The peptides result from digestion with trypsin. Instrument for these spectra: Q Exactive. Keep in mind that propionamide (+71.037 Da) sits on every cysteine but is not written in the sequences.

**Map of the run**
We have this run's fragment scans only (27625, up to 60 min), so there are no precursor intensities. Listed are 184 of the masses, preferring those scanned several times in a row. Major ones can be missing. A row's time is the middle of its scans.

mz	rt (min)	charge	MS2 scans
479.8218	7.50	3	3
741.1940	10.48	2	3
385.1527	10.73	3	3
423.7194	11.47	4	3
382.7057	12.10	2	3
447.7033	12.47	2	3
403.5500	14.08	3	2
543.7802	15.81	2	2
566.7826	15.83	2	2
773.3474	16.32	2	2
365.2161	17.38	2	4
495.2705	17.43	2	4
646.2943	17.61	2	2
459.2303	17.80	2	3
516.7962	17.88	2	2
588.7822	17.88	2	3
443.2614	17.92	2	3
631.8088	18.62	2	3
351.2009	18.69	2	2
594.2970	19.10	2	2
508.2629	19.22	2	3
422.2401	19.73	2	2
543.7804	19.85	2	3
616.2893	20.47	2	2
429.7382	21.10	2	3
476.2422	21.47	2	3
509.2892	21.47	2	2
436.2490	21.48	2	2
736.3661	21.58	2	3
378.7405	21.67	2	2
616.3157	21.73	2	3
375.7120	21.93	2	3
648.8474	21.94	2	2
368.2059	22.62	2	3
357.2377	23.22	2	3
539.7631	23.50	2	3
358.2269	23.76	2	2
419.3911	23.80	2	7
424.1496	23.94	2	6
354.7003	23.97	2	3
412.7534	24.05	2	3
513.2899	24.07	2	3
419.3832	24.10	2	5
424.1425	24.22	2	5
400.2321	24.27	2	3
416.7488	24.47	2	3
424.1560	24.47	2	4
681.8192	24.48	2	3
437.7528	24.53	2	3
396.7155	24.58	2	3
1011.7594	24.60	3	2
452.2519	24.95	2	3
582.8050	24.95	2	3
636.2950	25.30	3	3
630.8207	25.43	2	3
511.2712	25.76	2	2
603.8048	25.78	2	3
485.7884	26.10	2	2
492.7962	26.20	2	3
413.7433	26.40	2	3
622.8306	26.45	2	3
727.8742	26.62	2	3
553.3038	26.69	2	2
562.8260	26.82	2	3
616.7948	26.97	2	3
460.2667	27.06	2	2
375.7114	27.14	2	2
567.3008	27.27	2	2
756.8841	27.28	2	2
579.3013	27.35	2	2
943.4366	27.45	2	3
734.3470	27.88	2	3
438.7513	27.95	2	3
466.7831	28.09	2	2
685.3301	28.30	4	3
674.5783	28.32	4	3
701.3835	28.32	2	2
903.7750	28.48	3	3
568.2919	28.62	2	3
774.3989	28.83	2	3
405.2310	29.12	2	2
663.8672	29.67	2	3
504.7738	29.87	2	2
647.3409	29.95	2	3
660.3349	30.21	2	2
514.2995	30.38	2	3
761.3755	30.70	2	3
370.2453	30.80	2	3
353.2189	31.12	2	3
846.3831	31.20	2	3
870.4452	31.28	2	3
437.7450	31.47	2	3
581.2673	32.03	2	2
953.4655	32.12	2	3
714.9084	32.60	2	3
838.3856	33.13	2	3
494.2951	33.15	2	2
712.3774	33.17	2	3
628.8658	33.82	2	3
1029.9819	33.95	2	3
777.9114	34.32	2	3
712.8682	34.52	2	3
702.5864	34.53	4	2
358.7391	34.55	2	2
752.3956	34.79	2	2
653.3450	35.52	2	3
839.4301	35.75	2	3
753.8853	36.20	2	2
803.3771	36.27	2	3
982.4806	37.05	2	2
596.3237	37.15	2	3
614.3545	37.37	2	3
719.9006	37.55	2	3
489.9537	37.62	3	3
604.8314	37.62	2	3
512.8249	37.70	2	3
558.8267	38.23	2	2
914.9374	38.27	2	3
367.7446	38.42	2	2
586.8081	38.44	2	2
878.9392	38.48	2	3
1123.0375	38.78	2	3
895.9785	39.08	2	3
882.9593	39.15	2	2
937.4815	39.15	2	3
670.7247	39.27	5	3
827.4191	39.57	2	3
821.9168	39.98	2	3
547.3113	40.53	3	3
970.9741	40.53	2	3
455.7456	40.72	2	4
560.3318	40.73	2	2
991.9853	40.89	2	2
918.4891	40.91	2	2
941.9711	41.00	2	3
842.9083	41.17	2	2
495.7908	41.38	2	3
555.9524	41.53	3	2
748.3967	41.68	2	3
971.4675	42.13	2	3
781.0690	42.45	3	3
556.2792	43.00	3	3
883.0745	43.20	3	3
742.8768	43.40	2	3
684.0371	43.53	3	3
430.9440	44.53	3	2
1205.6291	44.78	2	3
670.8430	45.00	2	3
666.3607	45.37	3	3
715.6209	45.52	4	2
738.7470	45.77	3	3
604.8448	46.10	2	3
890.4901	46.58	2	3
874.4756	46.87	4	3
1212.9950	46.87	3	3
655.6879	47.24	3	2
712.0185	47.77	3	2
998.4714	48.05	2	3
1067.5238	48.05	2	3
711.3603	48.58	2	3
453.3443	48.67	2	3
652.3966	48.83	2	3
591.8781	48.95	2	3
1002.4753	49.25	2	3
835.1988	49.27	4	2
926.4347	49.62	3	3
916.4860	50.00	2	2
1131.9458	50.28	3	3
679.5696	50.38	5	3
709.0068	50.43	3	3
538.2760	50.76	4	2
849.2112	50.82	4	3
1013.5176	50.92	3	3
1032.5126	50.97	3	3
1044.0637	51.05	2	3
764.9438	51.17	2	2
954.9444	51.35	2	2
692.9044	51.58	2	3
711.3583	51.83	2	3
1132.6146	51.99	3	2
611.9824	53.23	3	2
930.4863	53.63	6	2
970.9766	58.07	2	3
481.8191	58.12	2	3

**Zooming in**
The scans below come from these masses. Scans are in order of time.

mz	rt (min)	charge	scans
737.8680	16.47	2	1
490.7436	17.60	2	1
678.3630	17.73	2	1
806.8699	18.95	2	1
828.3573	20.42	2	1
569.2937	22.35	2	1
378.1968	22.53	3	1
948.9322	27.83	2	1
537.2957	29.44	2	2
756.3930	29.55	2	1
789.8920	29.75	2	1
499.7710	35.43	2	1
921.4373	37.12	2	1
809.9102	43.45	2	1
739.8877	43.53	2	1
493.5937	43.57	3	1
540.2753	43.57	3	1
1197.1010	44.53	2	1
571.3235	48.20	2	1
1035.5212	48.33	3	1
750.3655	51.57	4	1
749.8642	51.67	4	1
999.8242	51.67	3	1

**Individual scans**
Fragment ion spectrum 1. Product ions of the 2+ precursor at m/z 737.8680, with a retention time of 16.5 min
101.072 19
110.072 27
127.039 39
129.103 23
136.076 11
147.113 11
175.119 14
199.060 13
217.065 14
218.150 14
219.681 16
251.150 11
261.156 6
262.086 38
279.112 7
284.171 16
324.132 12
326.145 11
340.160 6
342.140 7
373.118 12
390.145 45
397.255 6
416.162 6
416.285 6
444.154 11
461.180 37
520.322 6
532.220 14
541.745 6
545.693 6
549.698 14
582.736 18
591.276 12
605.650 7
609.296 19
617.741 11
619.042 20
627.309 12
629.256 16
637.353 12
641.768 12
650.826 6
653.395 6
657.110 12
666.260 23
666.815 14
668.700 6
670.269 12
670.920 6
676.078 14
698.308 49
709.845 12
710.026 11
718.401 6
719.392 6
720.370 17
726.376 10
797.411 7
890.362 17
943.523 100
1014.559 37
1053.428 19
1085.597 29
Ions assigned:
943.523: y9
390.145: b3
262.086: b2
461.180: b4
1014.559: y10
1085.597: y11
129.103: y1-H2O
101.072: imm. Q
532.220: b5
218.150: y2
373.118: b3-NH3
627.309: internal PQNSTV
147.113: y1
326.145: b3-CH4SO
444.154: b4-NH3
340.160: internal PQN
416.285: y4
Call: M[Oxidation]NQAAPQNSTVVAK [99%]

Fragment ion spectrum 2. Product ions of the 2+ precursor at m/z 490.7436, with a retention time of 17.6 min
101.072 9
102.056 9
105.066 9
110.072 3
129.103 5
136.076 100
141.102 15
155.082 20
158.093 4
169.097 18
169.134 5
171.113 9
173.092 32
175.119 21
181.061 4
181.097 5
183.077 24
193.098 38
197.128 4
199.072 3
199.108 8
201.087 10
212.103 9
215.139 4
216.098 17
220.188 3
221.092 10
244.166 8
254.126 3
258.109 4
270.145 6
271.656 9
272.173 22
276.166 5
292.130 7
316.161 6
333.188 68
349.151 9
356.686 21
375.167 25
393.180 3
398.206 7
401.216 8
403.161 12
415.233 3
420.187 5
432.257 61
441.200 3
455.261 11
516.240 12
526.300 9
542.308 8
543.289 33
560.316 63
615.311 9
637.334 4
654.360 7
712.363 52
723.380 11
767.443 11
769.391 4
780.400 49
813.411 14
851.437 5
Ions assigned:
136.076: imm. Y
333.188: y3
560.316: y5
432.257: y4
780.400: y7
193.098: internal GY-CO
543.289: y5-NH3
173.092: a2
183.077: b2-H2O
175.119: y1
403.161: b4-H2O
723.380: y6
201.087: b2
221.092: internal GY
102.056: a1
101.072: imm. Q
349.151: internal GYQ
271.656: y5-H2O^2
542.308: y5-H2O
292.130: internal YQ
316.161: y3-NH3
851.437: y8
276.166: y2
420.187: internal AGYQ
258.109: b3
158.093: y1-NH3
415.233: y4-NH3
Call: EAGYQVGTR [99%]

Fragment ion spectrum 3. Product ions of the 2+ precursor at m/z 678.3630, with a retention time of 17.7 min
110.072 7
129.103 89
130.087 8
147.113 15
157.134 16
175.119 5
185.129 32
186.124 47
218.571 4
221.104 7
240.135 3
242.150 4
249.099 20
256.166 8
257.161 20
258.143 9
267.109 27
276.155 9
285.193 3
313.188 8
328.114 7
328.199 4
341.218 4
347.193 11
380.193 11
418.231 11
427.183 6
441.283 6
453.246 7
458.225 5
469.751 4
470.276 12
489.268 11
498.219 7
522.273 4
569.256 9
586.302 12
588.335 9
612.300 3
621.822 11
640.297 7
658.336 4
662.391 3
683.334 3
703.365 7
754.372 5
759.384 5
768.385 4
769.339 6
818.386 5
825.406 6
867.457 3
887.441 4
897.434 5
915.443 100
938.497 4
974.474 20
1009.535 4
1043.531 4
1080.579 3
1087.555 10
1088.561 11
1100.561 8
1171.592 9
Ions assigned:
915.443: y9
129.103: y1-H2O
186.124: internal GK
185.129: b2
257.161: internal AGK
157.134: a2
147.113: y1
586.302: y12^2
418.231: y4
489.268: y5
347.193: y3
621.822: y13^2
276.155: y2
258.143: y2-H2O
569.256: internal PDDVAA
1171.592: y12
588.335: y6
313.188: b4
130.087: y1-NH3
1100.561: y11
256.166: b3
328.114: internal PDD
498.219: internal PDDVA
703.365: y7
441.283: b5
427.183: internal PDDV
897.434: y9-H2O
458.225: y9^2
818.386: y8
768.385: b8
938.497: b10
522.273: y10^2
242.150: internal VAA
1009.535: b11
469.751: b10^2
1043.531: y10
328.199: internal AAGK
1080.579: b12
867.457: b9
285.193: a4
Call: LAAGKPDDVAAAEK [99%]
Likely also present: EHISQTGMPPTR [z=2] - y1 175.119, b2 267.109, b3 380.193, y4 470.276, y6 658.336, y7 759.384, y8 887.441, y9 974.474, y10 1087.555

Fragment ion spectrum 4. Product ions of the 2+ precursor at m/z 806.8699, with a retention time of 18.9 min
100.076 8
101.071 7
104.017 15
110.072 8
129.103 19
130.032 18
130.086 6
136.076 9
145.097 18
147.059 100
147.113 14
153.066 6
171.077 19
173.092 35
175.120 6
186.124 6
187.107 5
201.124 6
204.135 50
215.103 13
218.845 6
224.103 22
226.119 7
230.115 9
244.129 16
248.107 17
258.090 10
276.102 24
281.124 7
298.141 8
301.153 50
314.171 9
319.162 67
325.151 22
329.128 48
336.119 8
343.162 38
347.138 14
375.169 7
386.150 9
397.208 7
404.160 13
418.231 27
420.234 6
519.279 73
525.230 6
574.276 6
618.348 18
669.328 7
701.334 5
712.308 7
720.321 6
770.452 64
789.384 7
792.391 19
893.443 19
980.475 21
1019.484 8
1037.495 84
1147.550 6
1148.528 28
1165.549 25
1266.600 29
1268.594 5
Ions assigned:
1037.495: y10
519.279: y5
319.162: y3
204.135: y2
301.153: y3-H2O
329.128: b3-H2O
173.092: b2
1266.600: y12
1148.528: y11-NH3
418.231: y4
1165.549: y11
276.102: internal TC
980.475: y9
792.391: y7
893.443: y8
129.103: y1-H2O
618.348: y6
145.097: a2
248.107: internal TC-CO
147.113: y1
347.138: b3
404.160: internal CTQ
215.103: internal VD
258.090: internal TC-H2O
386.150: internal CTQ-H2O
230.115: internal TQ
1019.484: y10-H2O
101.071: imm. Q
712.308: y13-NH3^2
375.169: internal TCV
186.124: y2-H2O
574.276: y11-H2O^2
130.086: y1-NH3
1147.550: y11-H2O
201.124: internal VT
187.107: y2-NH3
Call: ATCTQGSTCVTVDGK [99%]

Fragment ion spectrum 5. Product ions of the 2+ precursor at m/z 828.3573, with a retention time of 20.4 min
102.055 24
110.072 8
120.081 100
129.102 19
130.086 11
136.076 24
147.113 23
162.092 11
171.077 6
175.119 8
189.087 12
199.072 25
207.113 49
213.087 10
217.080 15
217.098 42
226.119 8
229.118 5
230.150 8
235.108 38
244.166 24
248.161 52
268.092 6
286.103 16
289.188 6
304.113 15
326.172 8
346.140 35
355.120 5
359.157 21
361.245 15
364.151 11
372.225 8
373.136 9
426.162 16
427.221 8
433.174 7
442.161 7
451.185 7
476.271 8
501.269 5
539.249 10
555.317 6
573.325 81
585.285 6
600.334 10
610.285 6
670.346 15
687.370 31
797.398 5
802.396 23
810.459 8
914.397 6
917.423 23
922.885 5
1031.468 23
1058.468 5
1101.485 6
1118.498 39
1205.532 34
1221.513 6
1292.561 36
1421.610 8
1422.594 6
Ions assigned:
120.081: imm. F
573.325: y5
248.161: y2
207.113: a2
217.098: b2-H2O
1118.498: y10
235.108: b2
1292.561: y12
346.140: b3-H2O
1205.532: y11
687.370: y6
199.072: internal SE-H2O
102.055: imm. E
917.423: y8
802.396: y7
147.113: y1
1031.468: y9
129.102: y1-H2O
286.103: internal SES-H2O
304.113: internal SES
670.346: y6-NH3
361.245: y3
217.080: internal SE
189.087: internal SE-CO
130.086: y1-NH3
364.151: b3
213.087: internal PD
326.172: internal PDI
427.221: internal PDIT
230.150: y2-H2O
476.271: y4
1421.610: y13
451.185: b4
433.174: b4-H2O
442.161: internal DDNP
555.317: y5-H2O
229.118: internal DI
Call: FSESSSNDDNPDITK [99%]

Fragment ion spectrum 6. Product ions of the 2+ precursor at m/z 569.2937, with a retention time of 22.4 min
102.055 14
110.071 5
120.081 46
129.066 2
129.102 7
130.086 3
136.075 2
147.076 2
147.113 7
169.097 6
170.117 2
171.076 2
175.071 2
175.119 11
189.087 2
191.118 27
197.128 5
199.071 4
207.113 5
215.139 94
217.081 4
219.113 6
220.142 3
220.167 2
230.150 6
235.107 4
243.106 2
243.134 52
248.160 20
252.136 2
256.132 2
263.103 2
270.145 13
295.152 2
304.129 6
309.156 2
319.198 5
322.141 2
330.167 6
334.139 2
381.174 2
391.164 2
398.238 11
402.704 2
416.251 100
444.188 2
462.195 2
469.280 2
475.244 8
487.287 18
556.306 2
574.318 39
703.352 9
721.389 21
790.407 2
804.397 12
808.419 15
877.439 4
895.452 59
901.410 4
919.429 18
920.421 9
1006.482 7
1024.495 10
Ions assigned:
416.251: y4
215.139: a2
895.452: y9
243.134: b2
120.081: imm. F
574.318: y6
721.389: y7
248.160: y2
487.287: y5
808.419: y8
102.055: imm. E
270.145: internal PAT
398.238: y4-H2O
1024.495: y10
147.113: y1
1006.482: y10-H2O
129.102: y1-H2O
230.150: y2-H2O
304.129: internal SSF-H2O
330.167: b3
169.097: internal AP
319.198: y3
207.113: internal SF-CO
199.071: internal ES-H2O
217.081: internal ES
877.439: y9-H2O
235.107: internal SF
130.086: y1-NH3
252.136: internal PAT-H2O
175.071: internal SS
147.076: internal SS-CO
189.087: internal ES-CO
256.132: internal SAP
556.306: y6-H2O
469.280: y5-H2O
790.407: y8-H2O
322.141: internal SSF
Call: LESSFSAPATK [99%]
Likely also present: AFDTEVYHR [z=2] - y1 175.119, b2 219.113, b3 334.139, y3 475.244, y5 703.352, y6 804.397, y7 919.429

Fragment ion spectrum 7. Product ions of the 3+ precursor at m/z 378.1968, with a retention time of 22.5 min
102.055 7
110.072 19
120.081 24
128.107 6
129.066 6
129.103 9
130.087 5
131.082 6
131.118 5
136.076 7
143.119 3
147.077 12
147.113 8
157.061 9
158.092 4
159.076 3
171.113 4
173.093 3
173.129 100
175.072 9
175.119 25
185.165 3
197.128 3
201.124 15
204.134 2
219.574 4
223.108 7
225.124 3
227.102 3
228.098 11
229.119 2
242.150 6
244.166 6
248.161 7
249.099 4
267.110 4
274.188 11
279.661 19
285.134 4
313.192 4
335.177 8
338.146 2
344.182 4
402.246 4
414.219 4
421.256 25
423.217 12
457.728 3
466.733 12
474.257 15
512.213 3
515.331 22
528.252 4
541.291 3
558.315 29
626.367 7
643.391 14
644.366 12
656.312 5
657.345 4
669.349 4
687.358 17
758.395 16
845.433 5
Ions assigned:
173.129: a2
558.315: y4
421.256: y3
175.119: y1
120.081: imm. F
110.072: imm. H
279.661: y4^2
687.358: y5
758.395: y6
201.124: b2
423.217: y7^2
147.077: internal SS-CO
466.733: y8^2
274.188: y2
157.061: internal SS-H2O
175.072: internal SS
335.177: y5-H2O^2
102.055: imm. E
131.082: internal SA-CO
845.433: y7
285.134: internal HF
267.110: internal EH
158.092: y1-NH3
344.182: y5^2
669.349: y5-H2O
249.099: internal EH-H2O
159.076: internal SA
457.728: y8-H2O^2
541.291: y4-NH3
338.146: internal AEH
Call: SLSSAEHFVR [99%]

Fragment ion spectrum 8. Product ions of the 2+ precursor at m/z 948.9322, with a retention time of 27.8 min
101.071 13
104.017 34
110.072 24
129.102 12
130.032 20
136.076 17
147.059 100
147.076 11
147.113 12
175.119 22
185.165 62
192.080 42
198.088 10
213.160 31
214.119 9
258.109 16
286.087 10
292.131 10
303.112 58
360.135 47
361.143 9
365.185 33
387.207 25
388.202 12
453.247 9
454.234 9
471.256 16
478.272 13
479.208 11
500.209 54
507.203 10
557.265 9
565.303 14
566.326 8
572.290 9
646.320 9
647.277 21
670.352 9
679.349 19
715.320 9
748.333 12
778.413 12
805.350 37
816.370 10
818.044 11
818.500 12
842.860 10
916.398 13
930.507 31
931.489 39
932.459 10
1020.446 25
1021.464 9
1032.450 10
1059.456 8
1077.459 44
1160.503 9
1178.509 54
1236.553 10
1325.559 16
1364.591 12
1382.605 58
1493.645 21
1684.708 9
Ions assigned:
185.165: a2
303.112: internal CQ
1382.605: y13
1178.509: y11
500.209: y4
360.135: internal CQG
1077.459: y10
805.350: y7
213.160: b2
387.207: b3
1020.446: y9
110.072: imm. H
1493.645: y14-NH3
647.277: y5
258.109: y2-H2O
1325.559: y12
101.071: imm. Q
916.398: y8-NH3
748.333: y6
1364.591: y13-H2O
147.076: y1
507.203: internal CQGF
842.860: y15^2
572.290: b5
1160.503: y11-H2O
1684.708: y15
1059.456: y10-H2O
Call: VICQGFTGSQGTFHSEQ [99%]

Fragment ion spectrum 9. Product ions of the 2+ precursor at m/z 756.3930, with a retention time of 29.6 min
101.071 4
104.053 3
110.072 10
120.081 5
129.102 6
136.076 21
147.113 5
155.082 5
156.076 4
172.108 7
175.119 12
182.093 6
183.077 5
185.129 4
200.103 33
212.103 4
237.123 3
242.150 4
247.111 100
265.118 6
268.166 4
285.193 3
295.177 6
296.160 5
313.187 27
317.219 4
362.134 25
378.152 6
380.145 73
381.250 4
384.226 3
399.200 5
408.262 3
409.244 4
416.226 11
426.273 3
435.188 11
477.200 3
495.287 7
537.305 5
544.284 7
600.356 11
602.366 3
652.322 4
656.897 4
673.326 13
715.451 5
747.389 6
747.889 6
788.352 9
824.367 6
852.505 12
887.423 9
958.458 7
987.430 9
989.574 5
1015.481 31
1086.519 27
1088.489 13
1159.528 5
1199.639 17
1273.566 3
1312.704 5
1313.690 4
Ions assigned:
200.103: b2
1015.481: y11
1086.519: y12
313.187: b3
673.326: y7
175.119: y1
416.226: y4
788.352: y8
887.423: y9
172.108: a2
544.284: y6
958.458: y10
295.177: b3-H2O
747.889: p-NH3^2
182.093: b2-H2O
747.389: p-H2O^2
183.077: b2-NH3
296.160: b3-NH3
399.200: y4-NH3
537.305: b6-NH3
409.244: b4-NH3
101.071: a1
242.150: internal LAG
408.262: b4-H2O
426.273: b4
285.193: a3
Call: QALLAGAVDEGAPGSR [99%]

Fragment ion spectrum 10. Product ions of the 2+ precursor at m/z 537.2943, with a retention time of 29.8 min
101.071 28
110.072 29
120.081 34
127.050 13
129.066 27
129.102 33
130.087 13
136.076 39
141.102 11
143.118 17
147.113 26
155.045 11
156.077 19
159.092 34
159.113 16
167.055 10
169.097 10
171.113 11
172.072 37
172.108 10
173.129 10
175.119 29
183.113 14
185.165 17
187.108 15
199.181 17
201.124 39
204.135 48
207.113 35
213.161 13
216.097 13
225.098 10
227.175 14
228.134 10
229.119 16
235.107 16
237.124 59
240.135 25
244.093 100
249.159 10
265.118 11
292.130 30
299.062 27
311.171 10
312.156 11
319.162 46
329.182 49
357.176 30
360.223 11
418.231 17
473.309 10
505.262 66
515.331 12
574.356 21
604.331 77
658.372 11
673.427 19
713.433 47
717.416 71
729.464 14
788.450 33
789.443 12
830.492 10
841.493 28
Ions assigned:
244.093: b3
604.331: y6
717.416: y7
505.262: y5
329.182: a4
204.135: y2
319.162: y3
129.102: y1-H2O
357.176: b4
101.071: a2
129.066: b2
147.113: y1
418.231: y4
187.108: y2-NH3
130.087: y1-NH3
216.097: a3
830.492: y8
Call: AGDILVSVDGK [99%]

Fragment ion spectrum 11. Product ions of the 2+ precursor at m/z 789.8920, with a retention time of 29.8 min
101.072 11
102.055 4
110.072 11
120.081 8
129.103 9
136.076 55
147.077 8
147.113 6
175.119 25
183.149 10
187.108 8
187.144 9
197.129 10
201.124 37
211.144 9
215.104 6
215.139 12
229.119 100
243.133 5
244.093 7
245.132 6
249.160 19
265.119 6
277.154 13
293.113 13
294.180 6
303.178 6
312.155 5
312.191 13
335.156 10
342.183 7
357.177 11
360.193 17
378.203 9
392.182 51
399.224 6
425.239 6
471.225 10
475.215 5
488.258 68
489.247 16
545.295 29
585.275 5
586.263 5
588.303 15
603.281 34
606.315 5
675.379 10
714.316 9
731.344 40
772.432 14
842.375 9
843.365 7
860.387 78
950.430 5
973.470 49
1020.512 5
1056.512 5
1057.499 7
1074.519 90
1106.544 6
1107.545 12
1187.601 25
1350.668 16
Ions assigned:
229.119: b2
1074.519: y9
860.387: y7
488.258: y4
136.076: imm. Y
392.182: b3
973.470: y8
731.344: y6
201.124: a2
603.281: y5
1187.601: y10
175.119: y1
249.160: internal YL-CO
360.193: internal YLT-H2O
1350.668: y11
588.303: b5-H2O
277.154: internal YL
293.113: internal EY
215.139: internal LT
101.072: imm. Q
197.129: internal LT-H2O
842.375: y7-H2O
714.316: y6-NH3
187.144: internal LT-CO
378.203: internal YLT
843.365: y7-NH3
1057.499: y9-NH3
244.093: internal QN[Deamidated]
303.178: y2
265.119: internal EY-CO
606.315: b5
1056.512: y9-H2O
586.263: y5-NH3
243.133: internal IE
102.055: imm. E
Call: VEYLTIEQN[Deamidated]GQQR [98%]

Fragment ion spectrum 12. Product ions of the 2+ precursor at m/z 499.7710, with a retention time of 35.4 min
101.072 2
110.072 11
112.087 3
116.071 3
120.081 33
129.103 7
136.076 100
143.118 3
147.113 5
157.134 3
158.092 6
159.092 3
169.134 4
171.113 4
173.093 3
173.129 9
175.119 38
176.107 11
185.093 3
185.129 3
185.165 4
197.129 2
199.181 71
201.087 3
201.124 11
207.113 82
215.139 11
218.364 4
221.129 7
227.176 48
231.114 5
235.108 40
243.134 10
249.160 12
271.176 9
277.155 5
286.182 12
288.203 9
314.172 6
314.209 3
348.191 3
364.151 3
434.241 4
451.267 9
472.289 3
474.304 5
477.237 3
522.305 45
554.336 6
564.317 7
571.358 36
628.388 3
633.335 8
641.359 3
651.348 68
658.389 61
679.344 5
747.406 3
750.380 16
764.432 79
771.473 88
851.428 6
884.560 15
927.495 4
Ions assigned:
136.076: imm. Y
207.113: a2
764.432: y6
651.348: y5
522.305: y4
235.108: b2
175.119: y1
249.160: internal YL-CO
215.139: internal LE-CO
243.134: internal LE
288.203: y2
271.176: y2-NH3
451.267: y3
633.335: y5-H2O
314.172: internal LEA
158.092: y1-NH3
277.155: internal YL
434.241: y3-NH3
927.495: y7
477.237: b4
364.151: internal EAY
348.191: b3
201.087: internal EA
112.087: imm. R-NH3
747.406: y6-NH3
173.093: internal EA-CO
Call: AYLEAYLR [99%]

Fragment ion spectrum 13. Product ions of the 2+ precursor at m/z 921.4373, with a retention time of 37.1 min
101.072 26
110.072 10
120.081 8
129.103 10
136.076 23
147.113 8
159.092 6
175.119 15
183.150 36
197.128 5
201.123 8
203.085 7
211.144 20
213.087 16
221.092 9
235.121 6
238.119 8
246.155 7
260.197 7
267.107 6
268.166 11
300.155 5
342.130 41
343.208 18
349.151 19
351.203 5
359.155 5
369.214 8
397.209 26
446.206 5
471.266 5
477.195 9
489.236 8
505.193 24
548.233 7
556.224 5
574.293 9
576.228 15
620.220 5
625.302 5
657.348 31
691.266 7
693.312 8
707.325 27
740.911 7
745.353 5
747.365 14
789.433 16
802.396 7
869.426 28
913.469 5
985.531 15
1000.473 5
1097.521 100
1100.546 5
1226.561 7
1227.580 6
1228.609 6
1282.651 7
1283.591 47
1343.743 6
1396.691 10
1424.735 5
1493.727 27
Ions assigned:
1097.521: y9
1283.591: y11
183.150: internal PI-CO
657.348: y5
869.426: y7
1493.727: y13
101.072: imm. Q
397.209: internal PIGE
136.076: imm. Y
211.144: internal PI
349.151: b3
343.208: y3
213.087: internal PD
175.119: y1
747.365: y13^2
268.166: internal PIG
221.092: b2
1226.561: y10
802.396: y14-H2O^2
246.155: y2
203.085: b2-H2O
159.092: imm. W
745.353: b7
446.206: b4
471.266: y4
300.155: internal IGE
625.302: internal PIGEPM
1000.473: y8
Call: YGQPIGEPMPDWQPAR [99%]

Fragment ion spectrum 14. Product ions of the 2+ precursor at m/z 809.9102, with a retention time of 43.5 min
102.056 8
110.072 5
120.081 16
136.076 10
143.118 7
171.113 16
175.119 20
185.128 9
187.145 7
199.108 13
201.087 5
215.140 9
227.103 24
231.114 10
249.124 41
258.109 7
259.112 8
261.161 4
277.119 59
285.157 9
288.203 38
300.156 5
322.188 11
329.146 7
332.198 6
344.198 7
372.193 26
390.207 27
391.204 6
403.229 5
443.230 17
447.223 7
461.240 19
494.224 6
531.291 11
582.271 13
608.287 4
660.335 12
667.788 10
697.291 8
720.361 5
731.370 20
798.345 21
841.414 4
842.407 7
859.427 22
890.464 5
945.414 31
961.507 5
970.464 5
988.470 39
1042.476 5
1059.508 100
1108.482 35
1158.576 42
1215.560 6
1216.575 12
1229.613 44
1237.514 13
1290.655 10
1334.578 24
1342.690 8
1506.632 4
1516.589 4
Ions assigned:
1059.508: y9
277.119: b2
1229.613: y11
1158.576: y10
249.124: a2
988.470: y8
288.203: y2
390.207: b3
372.193: b3-H2O
859.427: y7
731.370: y6
175.119: y1
461.240: b4
443.230: b4-H2O
120.081: imm. F
660.335: y5
1216.575: b11
531.291: y4
185.128: internal IA
1342.690: y12
102.056: a1
842.407: y7-NH3
258.109: internal EQ
329.146: internal AEQ
332.198: internal FIA
201.087: internal AE
970.464: y8-H2O
1042.476: y9-NH3
403.229: y3
300.156: internal VAE
841.414: y7-H2O
261.161: internal FI
Call: EFIAVAEQAEQDLR [99%]
Likely also present: IGNPEYFTDMEFR [z=2] - b2 171.113, b3 285.157, y2 322.188, y4 582.271, y6 798.345, y7 945.414, y8 1108.482, y9 1237.514, y10 1334.578

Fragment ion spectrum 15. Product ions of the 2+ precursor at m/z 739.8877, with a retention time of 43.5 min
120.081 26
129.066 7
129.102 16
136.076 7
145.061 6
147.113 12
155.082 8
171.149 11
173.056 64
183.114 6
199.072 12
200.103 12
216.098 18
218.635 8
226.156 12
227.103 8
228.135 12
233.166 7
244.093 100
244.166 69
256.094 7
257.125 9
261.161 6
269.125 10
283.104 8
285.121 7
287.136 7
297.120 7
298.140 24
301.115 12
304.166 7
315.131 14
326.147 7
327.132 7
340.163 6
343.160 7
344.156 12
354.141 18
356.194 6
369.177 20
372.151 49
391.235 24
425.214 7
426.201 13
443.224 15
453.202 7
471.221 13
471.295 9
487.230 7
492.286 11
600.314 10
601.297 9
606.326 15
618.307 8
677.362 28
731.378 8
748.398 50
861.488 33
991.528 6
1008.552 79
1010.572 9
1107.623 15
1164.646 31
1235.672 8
Ions assigned:
244.093: b3
1008.552: y9
244.166: y2
173.056: b2
748.398: y7
372.151: b5
861.488: y8
1164.646: y11
677.362: y6
120.081: imm. F
391.235: y3
216.098: a3
354.141: b5-H2O
129.102: y1-H2O
606.326: y5
443.224: a6
1107.623: y10
315.131: b4
471.221: b6
226.156: y2-H2O
344.156: a5
147.113: y1
228.135: internal AGV
200.103: internal GAA
492.286: y4
257.125: internal AAN
731.378: b8
1235.672: y12
287.136: a4
297.120: b4-H2O
129.066: internal GA
233.166: internal FL-CO
304.166: internal GVF
145.061: a2
261.161: internal FL
991.528: y9-NH3
Call: DGAAGVFLAANTFPK [99%]

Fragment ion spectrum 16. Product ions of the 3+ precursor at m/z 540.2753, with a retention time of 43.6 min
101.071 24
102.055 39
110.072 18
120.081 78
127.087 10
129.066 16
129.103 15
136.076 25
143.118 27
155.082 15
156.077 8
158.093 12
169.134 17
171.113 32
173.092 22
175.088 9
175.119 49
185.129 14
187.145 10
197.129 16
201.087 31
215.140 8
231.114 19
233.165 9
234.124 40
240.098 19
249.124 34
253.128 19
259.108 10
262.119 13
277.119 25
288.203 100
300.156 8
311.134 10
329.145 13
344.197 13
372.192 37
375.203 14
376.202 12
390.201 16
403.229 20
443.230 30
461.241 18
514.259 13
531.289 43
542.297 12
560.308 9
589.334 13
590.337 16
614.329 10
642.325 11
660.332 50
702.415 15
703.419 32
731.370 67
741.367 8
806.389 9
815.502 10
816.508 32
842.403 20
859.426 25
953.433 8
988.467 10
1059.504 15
The same neutral mass as scan 14, at another charge and at about the same time. Shared peaks include scan 14's y2, y3, y4, y5, y6, y7, y8 and y9.
Ions assigned:
288.203: y2
120.081: imm. F
731.370: y6
660.332: y5
175.119: y1
531.289: y4
102.055: a1
372.192: b3-H2O
249.124: a2
171.113: internal AV
201.087: internal AE
443.230: b4-H2O
143.118: internal AV-CO
277.119: b2
859.426: y7
101.071: imm. Q
173.092: internal AE-CO
403.229: y3
842.403: y7-NH3
461.241: b4
390.201: b3
1059.504: y9
185.129: internal IA
329.145: internal AEQ
514.259: y4-NH3
158.093: y1-NH3
542.297: b5-H2O
642.325: y5-H2O
311.134: internal AEQ-H2O
259.108: b2-H2O
988.467: y8
560.308: b5
300.156: internal VAE
Call: EFIAVAEQAEQDLR [99%]
Likely also present: NFLLTEALR [z=2] - b2 262.119, b3 375.203, b5 589.334, y6 702.415, y7 815.502

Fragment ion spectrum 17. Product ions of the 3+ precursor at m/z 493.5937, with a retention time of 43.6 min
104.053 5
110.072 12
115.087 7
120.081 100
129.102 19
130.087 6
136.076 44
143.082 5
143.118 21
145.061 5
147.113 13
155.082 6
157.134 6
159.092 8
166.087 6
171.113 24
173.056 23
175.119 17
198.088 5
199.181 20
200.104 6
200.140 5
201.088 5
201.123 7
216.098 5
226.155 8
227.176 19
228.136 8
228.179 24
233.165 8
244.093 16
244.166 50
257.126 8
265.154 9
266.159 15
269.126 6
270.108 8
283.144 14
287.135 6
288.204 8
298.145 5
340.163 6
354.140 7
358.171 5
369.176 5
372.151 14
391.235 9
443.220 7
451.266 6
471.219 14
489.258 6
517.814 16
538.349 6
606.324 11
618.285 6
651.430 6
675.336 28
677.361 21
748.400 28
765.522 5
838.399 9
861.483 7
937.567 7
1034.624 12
The same neutral mass as scan 15, in a different charge state and at about the same time. Shared peaks include scan 15's b6, y1, y2, y3, y5, y6, y7 and y8.
Ions assigned:
120.081: imm. F
244.166: y2
748.400: y7
173.056: b2
677.361: y6
129.102: y1-H2O
244.093: b3
372.151: b5
471.219: b6
147.113: y1
606.324: y5
391.235: y3
226.155: y2-H2O
228.136: internal AGV
257.126: internal AAN
354.140: b5-H2O
861.483: y8
115.087: internal AA-CO
269.126: internal ANT-H2O
618.285: b7
287.135: internal ANT
130.087: y1-NH3
200.104: internal GAA
358.171: internal AANT
143.082: internal AA
145.061: a2
216.098: a3
Call: DGAAGVFLAANTFPK [99%]

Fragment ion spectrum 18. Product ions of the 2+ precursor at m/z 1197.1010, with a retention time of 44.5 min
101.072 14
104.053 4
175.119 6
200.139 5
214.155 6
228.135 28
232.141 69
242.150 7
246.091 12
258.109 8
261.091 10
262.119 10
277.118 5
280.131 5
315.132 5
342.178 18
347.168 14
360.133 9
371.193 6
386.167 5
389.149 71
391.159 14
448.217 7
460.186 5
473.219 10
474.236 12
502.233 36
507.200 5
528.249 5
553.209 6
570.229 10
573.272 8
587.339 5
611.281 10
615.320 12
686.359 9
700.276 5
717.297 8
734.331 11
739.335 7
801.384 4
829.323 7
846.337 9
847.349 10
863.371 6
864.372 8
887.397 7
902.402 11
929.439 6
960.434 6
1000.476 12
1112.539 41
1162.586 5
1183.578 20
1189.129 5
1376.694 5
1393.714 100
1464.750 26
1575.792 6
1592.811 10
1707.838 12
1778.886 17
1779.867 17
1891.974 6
Ions assigned:
1393.714: y12
389.149: b3
232.141: y2
1112.539: y9
502.233: b4
1464.750: y13
1183.578: y10
1778.886: y16
101.072: imm. Q
347.168: y3
615.320: b5
1707.838: y15
474.236: a4
1000.476: b9
902.402: y7
1592.811: y14
611.281: y5
261.091: b2
686.359: b6
258.109: internal EQ
448.217: y4
242.150: internal QI
739.335: y6
1575.792: y14-NH3
1891.974: y17
214.155: internal QI-CO
371.193: internal EQI
175.119: y1
929.439: b8
386.167: internal ADQA
315.132: internal ADQ
1376.694: y12-NH3
104.053: imm. M
801.384: b7
Call: MEQIIADQAPIAPIYQYTN[Deamidated]GR [99%]

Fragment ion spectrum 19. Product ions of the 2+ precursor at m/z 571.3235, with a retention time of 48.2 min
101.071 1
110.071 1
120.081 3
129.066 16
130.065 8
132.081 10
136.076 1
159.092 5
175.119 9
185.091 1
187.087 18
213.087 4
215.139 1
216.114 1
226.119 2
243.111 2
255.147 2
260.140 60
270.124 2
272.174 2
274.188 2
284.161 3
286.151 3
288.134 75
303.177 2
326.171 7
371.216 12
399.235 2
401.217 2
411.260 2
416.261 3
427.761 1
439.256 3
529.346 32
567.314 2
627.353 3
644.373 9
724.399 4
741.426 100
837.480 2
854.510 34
Ions assigned:
741.426: y6
288.134: b2
260.140: a2
854.510: y7
529.346: y4
371.216: y6^2
175.119: y1
644.373: y5
326.171: internal LPD
159.092: imm. W
724.399: y6-NH3
213.087: internal PD
286.151: y2-NH3
416.261: y3
439.256: internal LPDL
627.353: y5-NH3
401.217: b3
303.177: y2
270.124: b2-H2O
399.235: y3-NH3
567.314: internal PDLLQ
837.480: y7-NH3
101.071: imm. Q
427.761: y7^2
185.091: internal PD-CO
Call: TWLPDLLQR [99%]

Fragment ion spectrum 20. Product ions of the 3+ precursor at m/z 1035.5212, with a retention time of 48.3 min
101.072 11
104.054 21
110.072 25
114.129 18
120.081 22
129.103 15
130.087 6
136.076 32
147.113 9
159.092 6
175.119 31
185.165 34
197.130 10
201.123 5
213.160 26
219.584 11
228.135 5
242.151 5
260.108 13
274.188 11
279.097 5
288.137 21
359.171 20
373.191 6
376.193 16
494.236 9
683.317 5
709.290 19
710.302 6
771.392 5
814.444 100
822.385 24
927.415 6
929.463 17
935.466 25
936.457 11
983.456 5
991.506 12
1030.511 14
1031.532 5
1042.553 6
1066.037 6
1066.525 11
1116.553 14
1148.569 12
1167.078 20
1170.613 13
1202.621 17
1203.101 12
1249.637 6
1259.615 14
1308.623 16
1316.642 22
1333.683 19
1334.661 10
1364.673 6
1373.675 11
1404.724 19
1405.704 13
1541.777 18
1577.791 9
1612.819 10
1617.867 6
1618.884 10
Ions assigned:
814.444: y7
136.076: imm. Y
175.119: y1
110.072: imm. H
120.081: imm. F
1316.642: y24^2
288.137: b3
104.054: imm. M
1167.078: y21^2
359.171: b4
1404.724: y12
1333.683: y11
1541.777: y13
1202.621: y22^2
929.463: y8
129.103: a2
1030.511: y18^2
1116.553: y20^2
1259.615: y23^2
1170.613: y10
260.108: internal GMA
101.072: imm. Q
274.188: y2
1612.819: y14
1066.037: y19^2
373.191: internal GMAL
1042.553: y9
1364.673: y25-NH3^2
242.151: internal QL
228.135: internal LN
771.392: b8
683.317: b7-NH3
201.123: internal SL
Call: VGMALNNATTATQAFAHAYQLDPNSLEVR at M+1 [95%]

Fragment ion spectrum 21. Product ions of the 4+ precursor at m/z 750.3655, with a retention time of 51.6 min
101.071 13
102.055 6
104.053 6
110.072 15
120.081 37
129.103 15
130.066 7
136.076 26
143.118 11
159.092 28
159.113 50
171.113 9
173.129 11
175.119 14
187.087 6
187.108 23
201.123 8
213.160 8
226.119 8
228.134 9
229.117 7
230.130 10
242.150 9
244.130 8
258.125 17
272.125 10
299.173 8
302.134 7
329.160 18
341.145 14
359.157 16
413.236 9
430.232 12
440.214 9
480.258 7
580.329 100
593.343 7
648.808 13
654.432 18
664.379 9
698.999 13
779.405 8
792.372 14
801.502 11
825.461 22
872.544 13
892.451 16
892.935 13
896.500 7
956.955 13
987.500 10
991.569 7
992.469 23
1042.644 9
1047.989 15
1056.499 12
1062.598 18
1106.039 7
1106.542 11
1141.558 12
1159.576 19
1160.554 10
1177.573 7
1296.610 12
Ions assigned:
159.113: a2
159.092: imm. W
136.076: imm. Y
992.469: y18^2
187.108: b2
329.160: internal WAA
359.157: b4
1047.989: y19-NH3^2
110.072: imm. H
792.372: y14^2
175.119: y1
341.145: b4-H2O
648.808: y12^2
101.071: imm. Q
956.955: y17^2
1056.499: y19^2
1296.610: y12
1141.558: y21^2
1106.542: y20^2+i
987.500: y9
272.125: internal VDG
440.214: b5-H2O
242.150: internal AAV
664.379: y6
299.173: internal AVQ
302.134: b3
1106.039: y20^2
593.343: y5
480.258: y4
102.055: imm. E
Call: SVDGVWAAVQAETVCLHGDGEHALAYAR at M+2 [99%]

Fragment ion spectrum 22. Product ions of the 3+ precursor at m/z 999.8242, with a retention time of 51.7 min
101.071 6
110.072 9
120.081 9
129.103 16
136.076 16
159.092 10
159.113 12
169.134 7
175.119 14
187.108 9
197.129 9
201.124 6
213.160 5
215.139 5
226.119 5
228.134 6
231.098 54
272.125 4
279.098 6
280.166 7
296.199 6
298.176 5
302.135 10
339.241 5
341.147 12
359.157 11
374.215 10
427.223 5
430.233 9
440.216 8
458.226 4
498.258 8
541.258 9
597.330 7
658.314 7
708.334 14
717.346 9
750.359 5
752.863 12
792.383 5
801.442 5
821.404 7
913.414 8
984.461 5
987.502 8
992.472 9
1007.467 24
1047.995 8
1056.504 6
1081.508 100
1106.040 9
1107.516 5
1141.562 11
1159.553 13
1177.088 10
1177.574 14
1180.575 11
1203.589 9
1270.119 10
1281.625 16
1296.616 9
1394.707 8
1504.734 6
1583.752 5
Ions assigned:
136.076: imm. Y
175.119: y1
1159.553: y11
341.147: b4-H2O
159.113: a2
359.157: b4
1141.562: y21^2
302.135: b3
1177.088: y22^2
1270.119: y23^2
159.092: imm. W
187.108: b2
992.472: y18^2
110.072: imm. H
1106.040: y20^2
430.233: a5
1296.616: y12
440.216: b5-H2O
987.502: y9
1047.995: y19-NH3^2
101.071: imm. Q
1056.504: y19^2
1583.752: y14
792.383: y14^2
801.442: y7
272.125: internal VDG
458.226: b5
Call: SVDGVWAAVQAETVCLHGDGEHALAYAR at M+1 [99%]

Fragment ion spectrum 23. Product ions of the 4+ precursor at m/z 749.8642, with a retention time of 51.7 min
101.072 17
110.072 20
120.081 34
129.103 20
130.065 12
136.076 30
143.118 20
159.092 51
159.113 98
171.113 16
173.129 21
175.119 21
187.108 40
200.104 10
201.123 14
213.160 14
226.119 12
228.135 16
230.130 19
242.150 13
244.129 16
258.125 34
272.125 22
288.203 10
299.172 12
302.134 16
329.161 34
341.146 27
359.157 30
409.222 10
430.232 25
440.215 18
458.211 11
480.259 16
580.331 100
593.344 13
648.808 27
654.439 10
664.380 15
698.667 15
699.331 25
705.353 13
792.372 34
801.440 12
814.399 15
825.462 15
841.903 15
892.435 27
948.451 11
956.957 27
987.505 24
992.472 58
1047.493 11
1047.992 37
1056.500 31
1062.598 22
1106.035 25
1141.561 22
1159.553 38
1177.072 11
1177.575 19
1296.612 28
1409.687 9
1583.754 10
Ions assigned:
159.113: a2
992.472: y18^2
159.092: imm. W
187.108: b2
1159.553: y11
1047.992: y19-NH3^2
792.372: y14^2
258.125: internal WA
329.161: internal WAA
1056.500: y19^2
359.157: b4
136.076: imm. Y
1296.612: y12
341.146: b4-H2O
648.808: y12^2
892.435: y16^2
956.957: y17^2
1106.035: y20^2
987.505: y9
272.125: internal VDG
1141.561: y21^2
173.129: internal TV-CO
175.119: y1
143.118: internal AV-CO
110.072: imm. H
230.130: internal WA-CO
1177.575: y22^2+i
440.215: b5-H2O
101.072: imm. Q
480.259: y4
171.113: internal AV
302.134: b3
228.135: internal VQ
664.380: y6
841.903: y15^2
201.123: internal TV
705.353: y13^2
593.344: y5
242.150: internal AAV
801.440: y7
299.172: internal AVQ
1047.493: y19-H2O^2
1177.072: y22^2
948.451: y17-NH3^2
1583.754: y14
200.104: internal QA
409.222: y3
1409.687: y13
Call: SVDGVWAAVQAETVCLHGDGEHALAYAR [99%]

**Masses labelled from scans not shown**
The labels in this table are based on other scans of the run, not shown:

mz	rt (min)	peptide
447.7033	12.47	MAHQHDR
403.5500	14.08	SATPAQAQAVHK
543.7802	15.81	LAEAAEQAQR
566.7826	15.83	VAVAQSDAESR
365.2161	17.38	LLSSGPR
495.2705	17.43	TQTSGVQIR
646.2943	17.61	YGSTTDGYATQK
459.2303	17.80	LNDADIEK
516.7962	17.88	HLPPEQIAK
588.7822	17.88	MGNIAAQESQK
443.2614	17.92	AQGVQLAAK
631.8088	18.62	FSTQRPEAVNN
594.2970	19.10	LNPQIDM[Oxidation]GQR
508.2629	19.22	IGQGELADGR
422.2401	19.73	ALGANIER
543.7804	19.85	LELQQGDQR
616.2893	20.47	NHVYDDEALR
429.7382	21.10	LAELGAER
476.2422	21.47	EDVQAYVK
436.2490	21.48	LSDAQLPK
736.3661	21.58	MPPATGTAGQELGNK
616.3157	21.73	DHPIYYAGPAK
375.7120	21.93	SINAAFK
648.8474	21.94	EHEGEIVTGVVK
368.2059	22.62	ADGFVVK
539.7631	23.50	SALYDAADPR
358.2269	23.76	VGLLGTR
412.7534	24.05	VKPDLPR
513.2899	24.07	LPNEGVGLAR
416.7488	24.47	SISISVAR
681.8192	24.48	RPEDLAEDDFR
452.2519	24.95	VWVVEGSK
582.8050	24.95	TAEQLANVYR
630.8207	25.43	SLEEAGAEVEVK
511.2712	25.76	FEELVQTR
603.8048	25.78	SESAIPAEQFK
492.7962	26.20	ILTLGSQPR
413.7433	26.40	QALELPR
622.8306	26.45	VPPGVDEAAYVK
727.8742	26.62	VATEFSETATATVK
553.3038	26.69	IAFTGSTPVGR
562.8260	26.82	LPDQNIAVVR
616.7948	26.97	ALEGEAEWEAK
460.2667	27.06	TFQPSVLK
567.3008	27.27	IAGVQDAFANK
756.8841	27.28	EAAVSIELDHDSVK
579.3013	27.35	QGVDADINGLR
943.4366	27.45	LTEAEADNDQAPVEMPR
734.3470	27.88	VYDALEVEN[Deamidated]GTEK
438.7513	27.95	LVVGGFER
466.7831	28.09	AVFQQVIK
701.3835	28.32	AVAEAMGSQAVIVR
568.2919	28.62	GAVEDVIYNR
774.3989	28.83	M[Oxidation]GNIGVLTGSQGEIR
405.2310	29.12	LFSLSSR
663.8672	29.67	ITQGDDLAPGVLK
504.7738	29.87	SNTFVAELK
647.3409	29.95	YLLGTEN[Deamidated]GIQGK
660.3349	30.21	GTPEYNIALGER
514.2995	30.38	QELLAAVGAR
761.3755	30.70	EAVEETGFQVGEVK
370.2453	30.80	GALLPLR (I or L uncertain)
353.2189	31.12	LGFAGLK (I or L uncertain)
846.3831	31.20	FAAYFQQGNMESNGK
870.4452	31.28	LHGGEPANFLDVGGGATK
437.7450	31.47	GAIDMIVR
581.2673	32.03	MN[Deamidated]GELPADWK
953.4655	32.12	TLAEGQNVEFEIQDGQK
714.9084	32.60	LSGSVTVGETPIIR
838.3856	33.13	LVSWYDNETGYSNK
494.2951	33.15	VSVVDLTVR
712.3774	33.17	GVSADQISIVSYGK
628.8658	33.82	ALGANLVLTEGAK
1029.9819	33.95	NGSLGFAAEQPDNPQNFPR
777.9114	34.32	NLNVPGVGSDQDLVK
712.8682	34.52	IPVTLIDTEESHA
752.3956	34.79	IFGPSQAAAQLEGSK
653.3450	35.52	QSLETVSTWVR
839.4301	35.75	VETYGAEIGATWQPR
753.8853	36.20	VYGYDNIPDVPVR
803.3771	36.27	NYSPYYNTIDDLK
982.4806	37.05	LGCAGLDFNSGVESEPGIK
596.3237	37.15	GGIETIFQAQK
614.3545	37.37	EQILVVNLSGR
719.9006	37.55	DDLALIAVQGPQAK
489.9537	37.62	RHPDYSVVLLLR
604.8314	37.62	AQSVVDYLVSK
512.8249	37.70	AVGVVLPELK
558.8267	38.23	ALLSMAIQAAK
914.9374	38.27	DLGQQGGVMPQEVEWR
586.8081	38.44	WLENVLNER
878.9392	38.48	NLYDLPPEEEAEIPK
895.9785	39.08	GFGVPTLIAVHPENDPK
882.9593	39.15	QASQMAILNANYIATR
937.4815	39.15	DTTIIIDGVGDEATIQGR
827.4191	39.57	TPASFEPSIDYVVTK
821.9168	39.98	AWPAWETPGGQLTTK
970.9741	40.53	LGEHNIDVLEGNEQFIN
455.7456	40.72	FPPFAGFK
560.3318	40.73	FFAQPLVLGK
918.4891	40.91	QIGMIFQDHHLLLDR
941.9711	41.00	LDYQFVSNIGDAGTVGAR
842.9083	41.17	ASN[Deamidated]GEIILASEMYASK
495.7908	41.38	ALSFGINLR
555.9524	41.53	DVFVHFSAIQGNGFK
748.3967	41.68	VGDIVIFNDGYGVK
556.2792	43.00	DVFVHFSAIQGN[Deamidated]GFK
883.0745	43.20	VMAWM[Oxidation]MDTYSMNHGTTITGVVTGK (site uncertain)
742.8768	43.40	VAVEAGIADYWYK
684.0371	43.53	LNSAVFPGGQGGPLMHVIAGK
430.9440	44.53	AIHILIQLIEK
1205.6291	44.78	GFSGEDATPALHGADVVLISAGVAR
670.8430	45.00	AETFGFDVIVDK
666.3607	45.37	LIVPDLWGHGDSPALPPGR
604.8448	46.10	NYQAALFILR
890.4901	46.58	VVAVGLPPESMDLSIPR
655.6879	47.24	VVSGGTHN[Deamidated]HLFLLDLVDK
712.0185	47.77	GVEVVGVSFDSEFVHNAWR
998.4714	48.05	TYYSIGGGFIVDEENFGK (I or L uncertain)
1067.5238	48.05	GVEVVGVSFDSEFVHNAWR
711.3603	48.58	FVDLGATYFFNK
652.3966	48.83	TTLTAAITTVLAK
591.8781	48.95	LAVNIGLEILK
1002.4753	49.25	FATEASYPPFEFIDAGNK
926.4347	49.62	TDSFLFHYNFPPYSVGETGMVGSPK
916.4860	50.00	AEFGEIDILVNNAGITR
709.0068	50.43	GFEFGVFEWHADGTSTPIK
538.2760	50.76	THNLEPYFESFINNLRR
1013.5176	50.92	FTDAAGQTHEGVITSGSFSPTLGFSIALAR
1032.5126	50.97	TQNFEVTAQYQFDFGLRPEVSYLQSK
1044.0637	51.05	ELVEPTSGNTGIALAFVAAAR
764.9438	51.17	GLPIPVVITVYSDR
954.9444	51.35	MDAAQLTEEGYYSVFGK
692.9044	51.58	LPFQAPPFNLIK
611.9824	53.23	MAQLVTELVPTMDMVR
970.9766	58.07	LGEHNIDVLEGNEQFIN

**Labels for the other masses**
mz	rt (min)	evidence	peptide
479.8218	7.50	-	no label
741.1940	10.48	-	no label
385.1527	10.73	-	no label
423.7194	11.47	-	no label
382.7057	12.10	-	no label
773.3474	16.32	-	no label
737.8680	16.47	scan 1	M[Oxidation]NQAAPQNSTVVAK
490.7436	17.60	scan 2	EAGYQVGTR
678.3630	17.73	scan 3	LAAGKPDDVAAAEK
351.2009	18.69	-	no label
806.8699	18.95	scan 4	ATCTQGSTCVTVDGK
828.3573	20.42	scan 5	FSESSSNDDNPDITK
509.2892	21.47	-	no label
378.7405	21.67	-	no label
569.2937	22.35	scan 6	LESSFSAPATK
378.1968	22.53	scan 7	SLSSAEHFVR
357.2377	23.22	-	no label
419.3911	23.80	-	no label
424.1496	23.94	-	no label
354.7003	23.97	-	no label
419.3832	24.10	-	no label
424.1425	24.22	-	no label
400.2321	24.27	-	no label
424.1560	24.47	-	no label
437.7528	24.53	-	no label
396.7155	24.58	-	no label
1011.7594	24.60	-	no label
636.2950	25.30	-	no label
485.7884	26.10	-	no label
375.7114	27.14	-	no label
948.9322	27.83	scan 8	VICQGFTGSQGTFHSEQ
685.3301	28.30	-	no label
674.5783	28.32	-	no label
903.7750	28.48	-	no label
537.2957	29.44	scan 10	AGDILVSVDGK
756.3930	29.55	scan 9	QALLAGAVDEGAPGSR
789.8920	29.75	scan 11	VEYLTIEQN[Deamidated]GQQR
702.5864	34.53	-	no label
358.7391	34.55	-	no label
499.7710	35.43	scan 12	AYLEAYLR
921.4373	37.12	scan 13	YGQPIGEPMPDWQPAR
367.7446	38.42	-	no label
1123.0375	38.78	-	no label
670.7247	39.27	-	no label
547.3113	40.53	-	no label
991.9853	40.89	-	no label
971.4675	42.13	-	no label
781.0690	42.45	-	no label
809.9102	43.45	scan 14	EFIAVAEQAEQDLR
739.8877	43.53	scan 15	DGAAGVFLAANTFPK
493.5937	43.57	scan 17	DGAAGVFLAANTFPK
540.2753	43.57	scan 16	EFIAVAEQAEQDLR
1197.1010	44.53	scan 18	MEQIIADQAPIAPIYQYTN[Deamidated]GR
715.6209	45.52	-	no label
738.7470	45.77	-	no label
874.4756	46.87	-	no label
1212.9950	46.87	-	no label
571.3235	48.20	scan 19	TWLPDLLQR
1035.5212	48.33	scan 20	VGMALNNATTATQAFAHAYQLDPNSLEVR at M+1
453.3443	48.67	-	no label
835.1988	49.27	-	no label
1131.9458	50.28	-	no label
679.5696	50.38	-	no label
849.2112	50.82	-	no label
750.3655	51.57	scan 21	SVDGVWAAVQAETVCLHGDGEHALAYAR at M+2
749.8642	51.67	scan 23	SVDGVWAAVQAETVCLHGDGEHALAYAR
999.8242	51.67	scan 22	SVDGVWAAVQAETVCLHGDGEHALAYAR at M+1
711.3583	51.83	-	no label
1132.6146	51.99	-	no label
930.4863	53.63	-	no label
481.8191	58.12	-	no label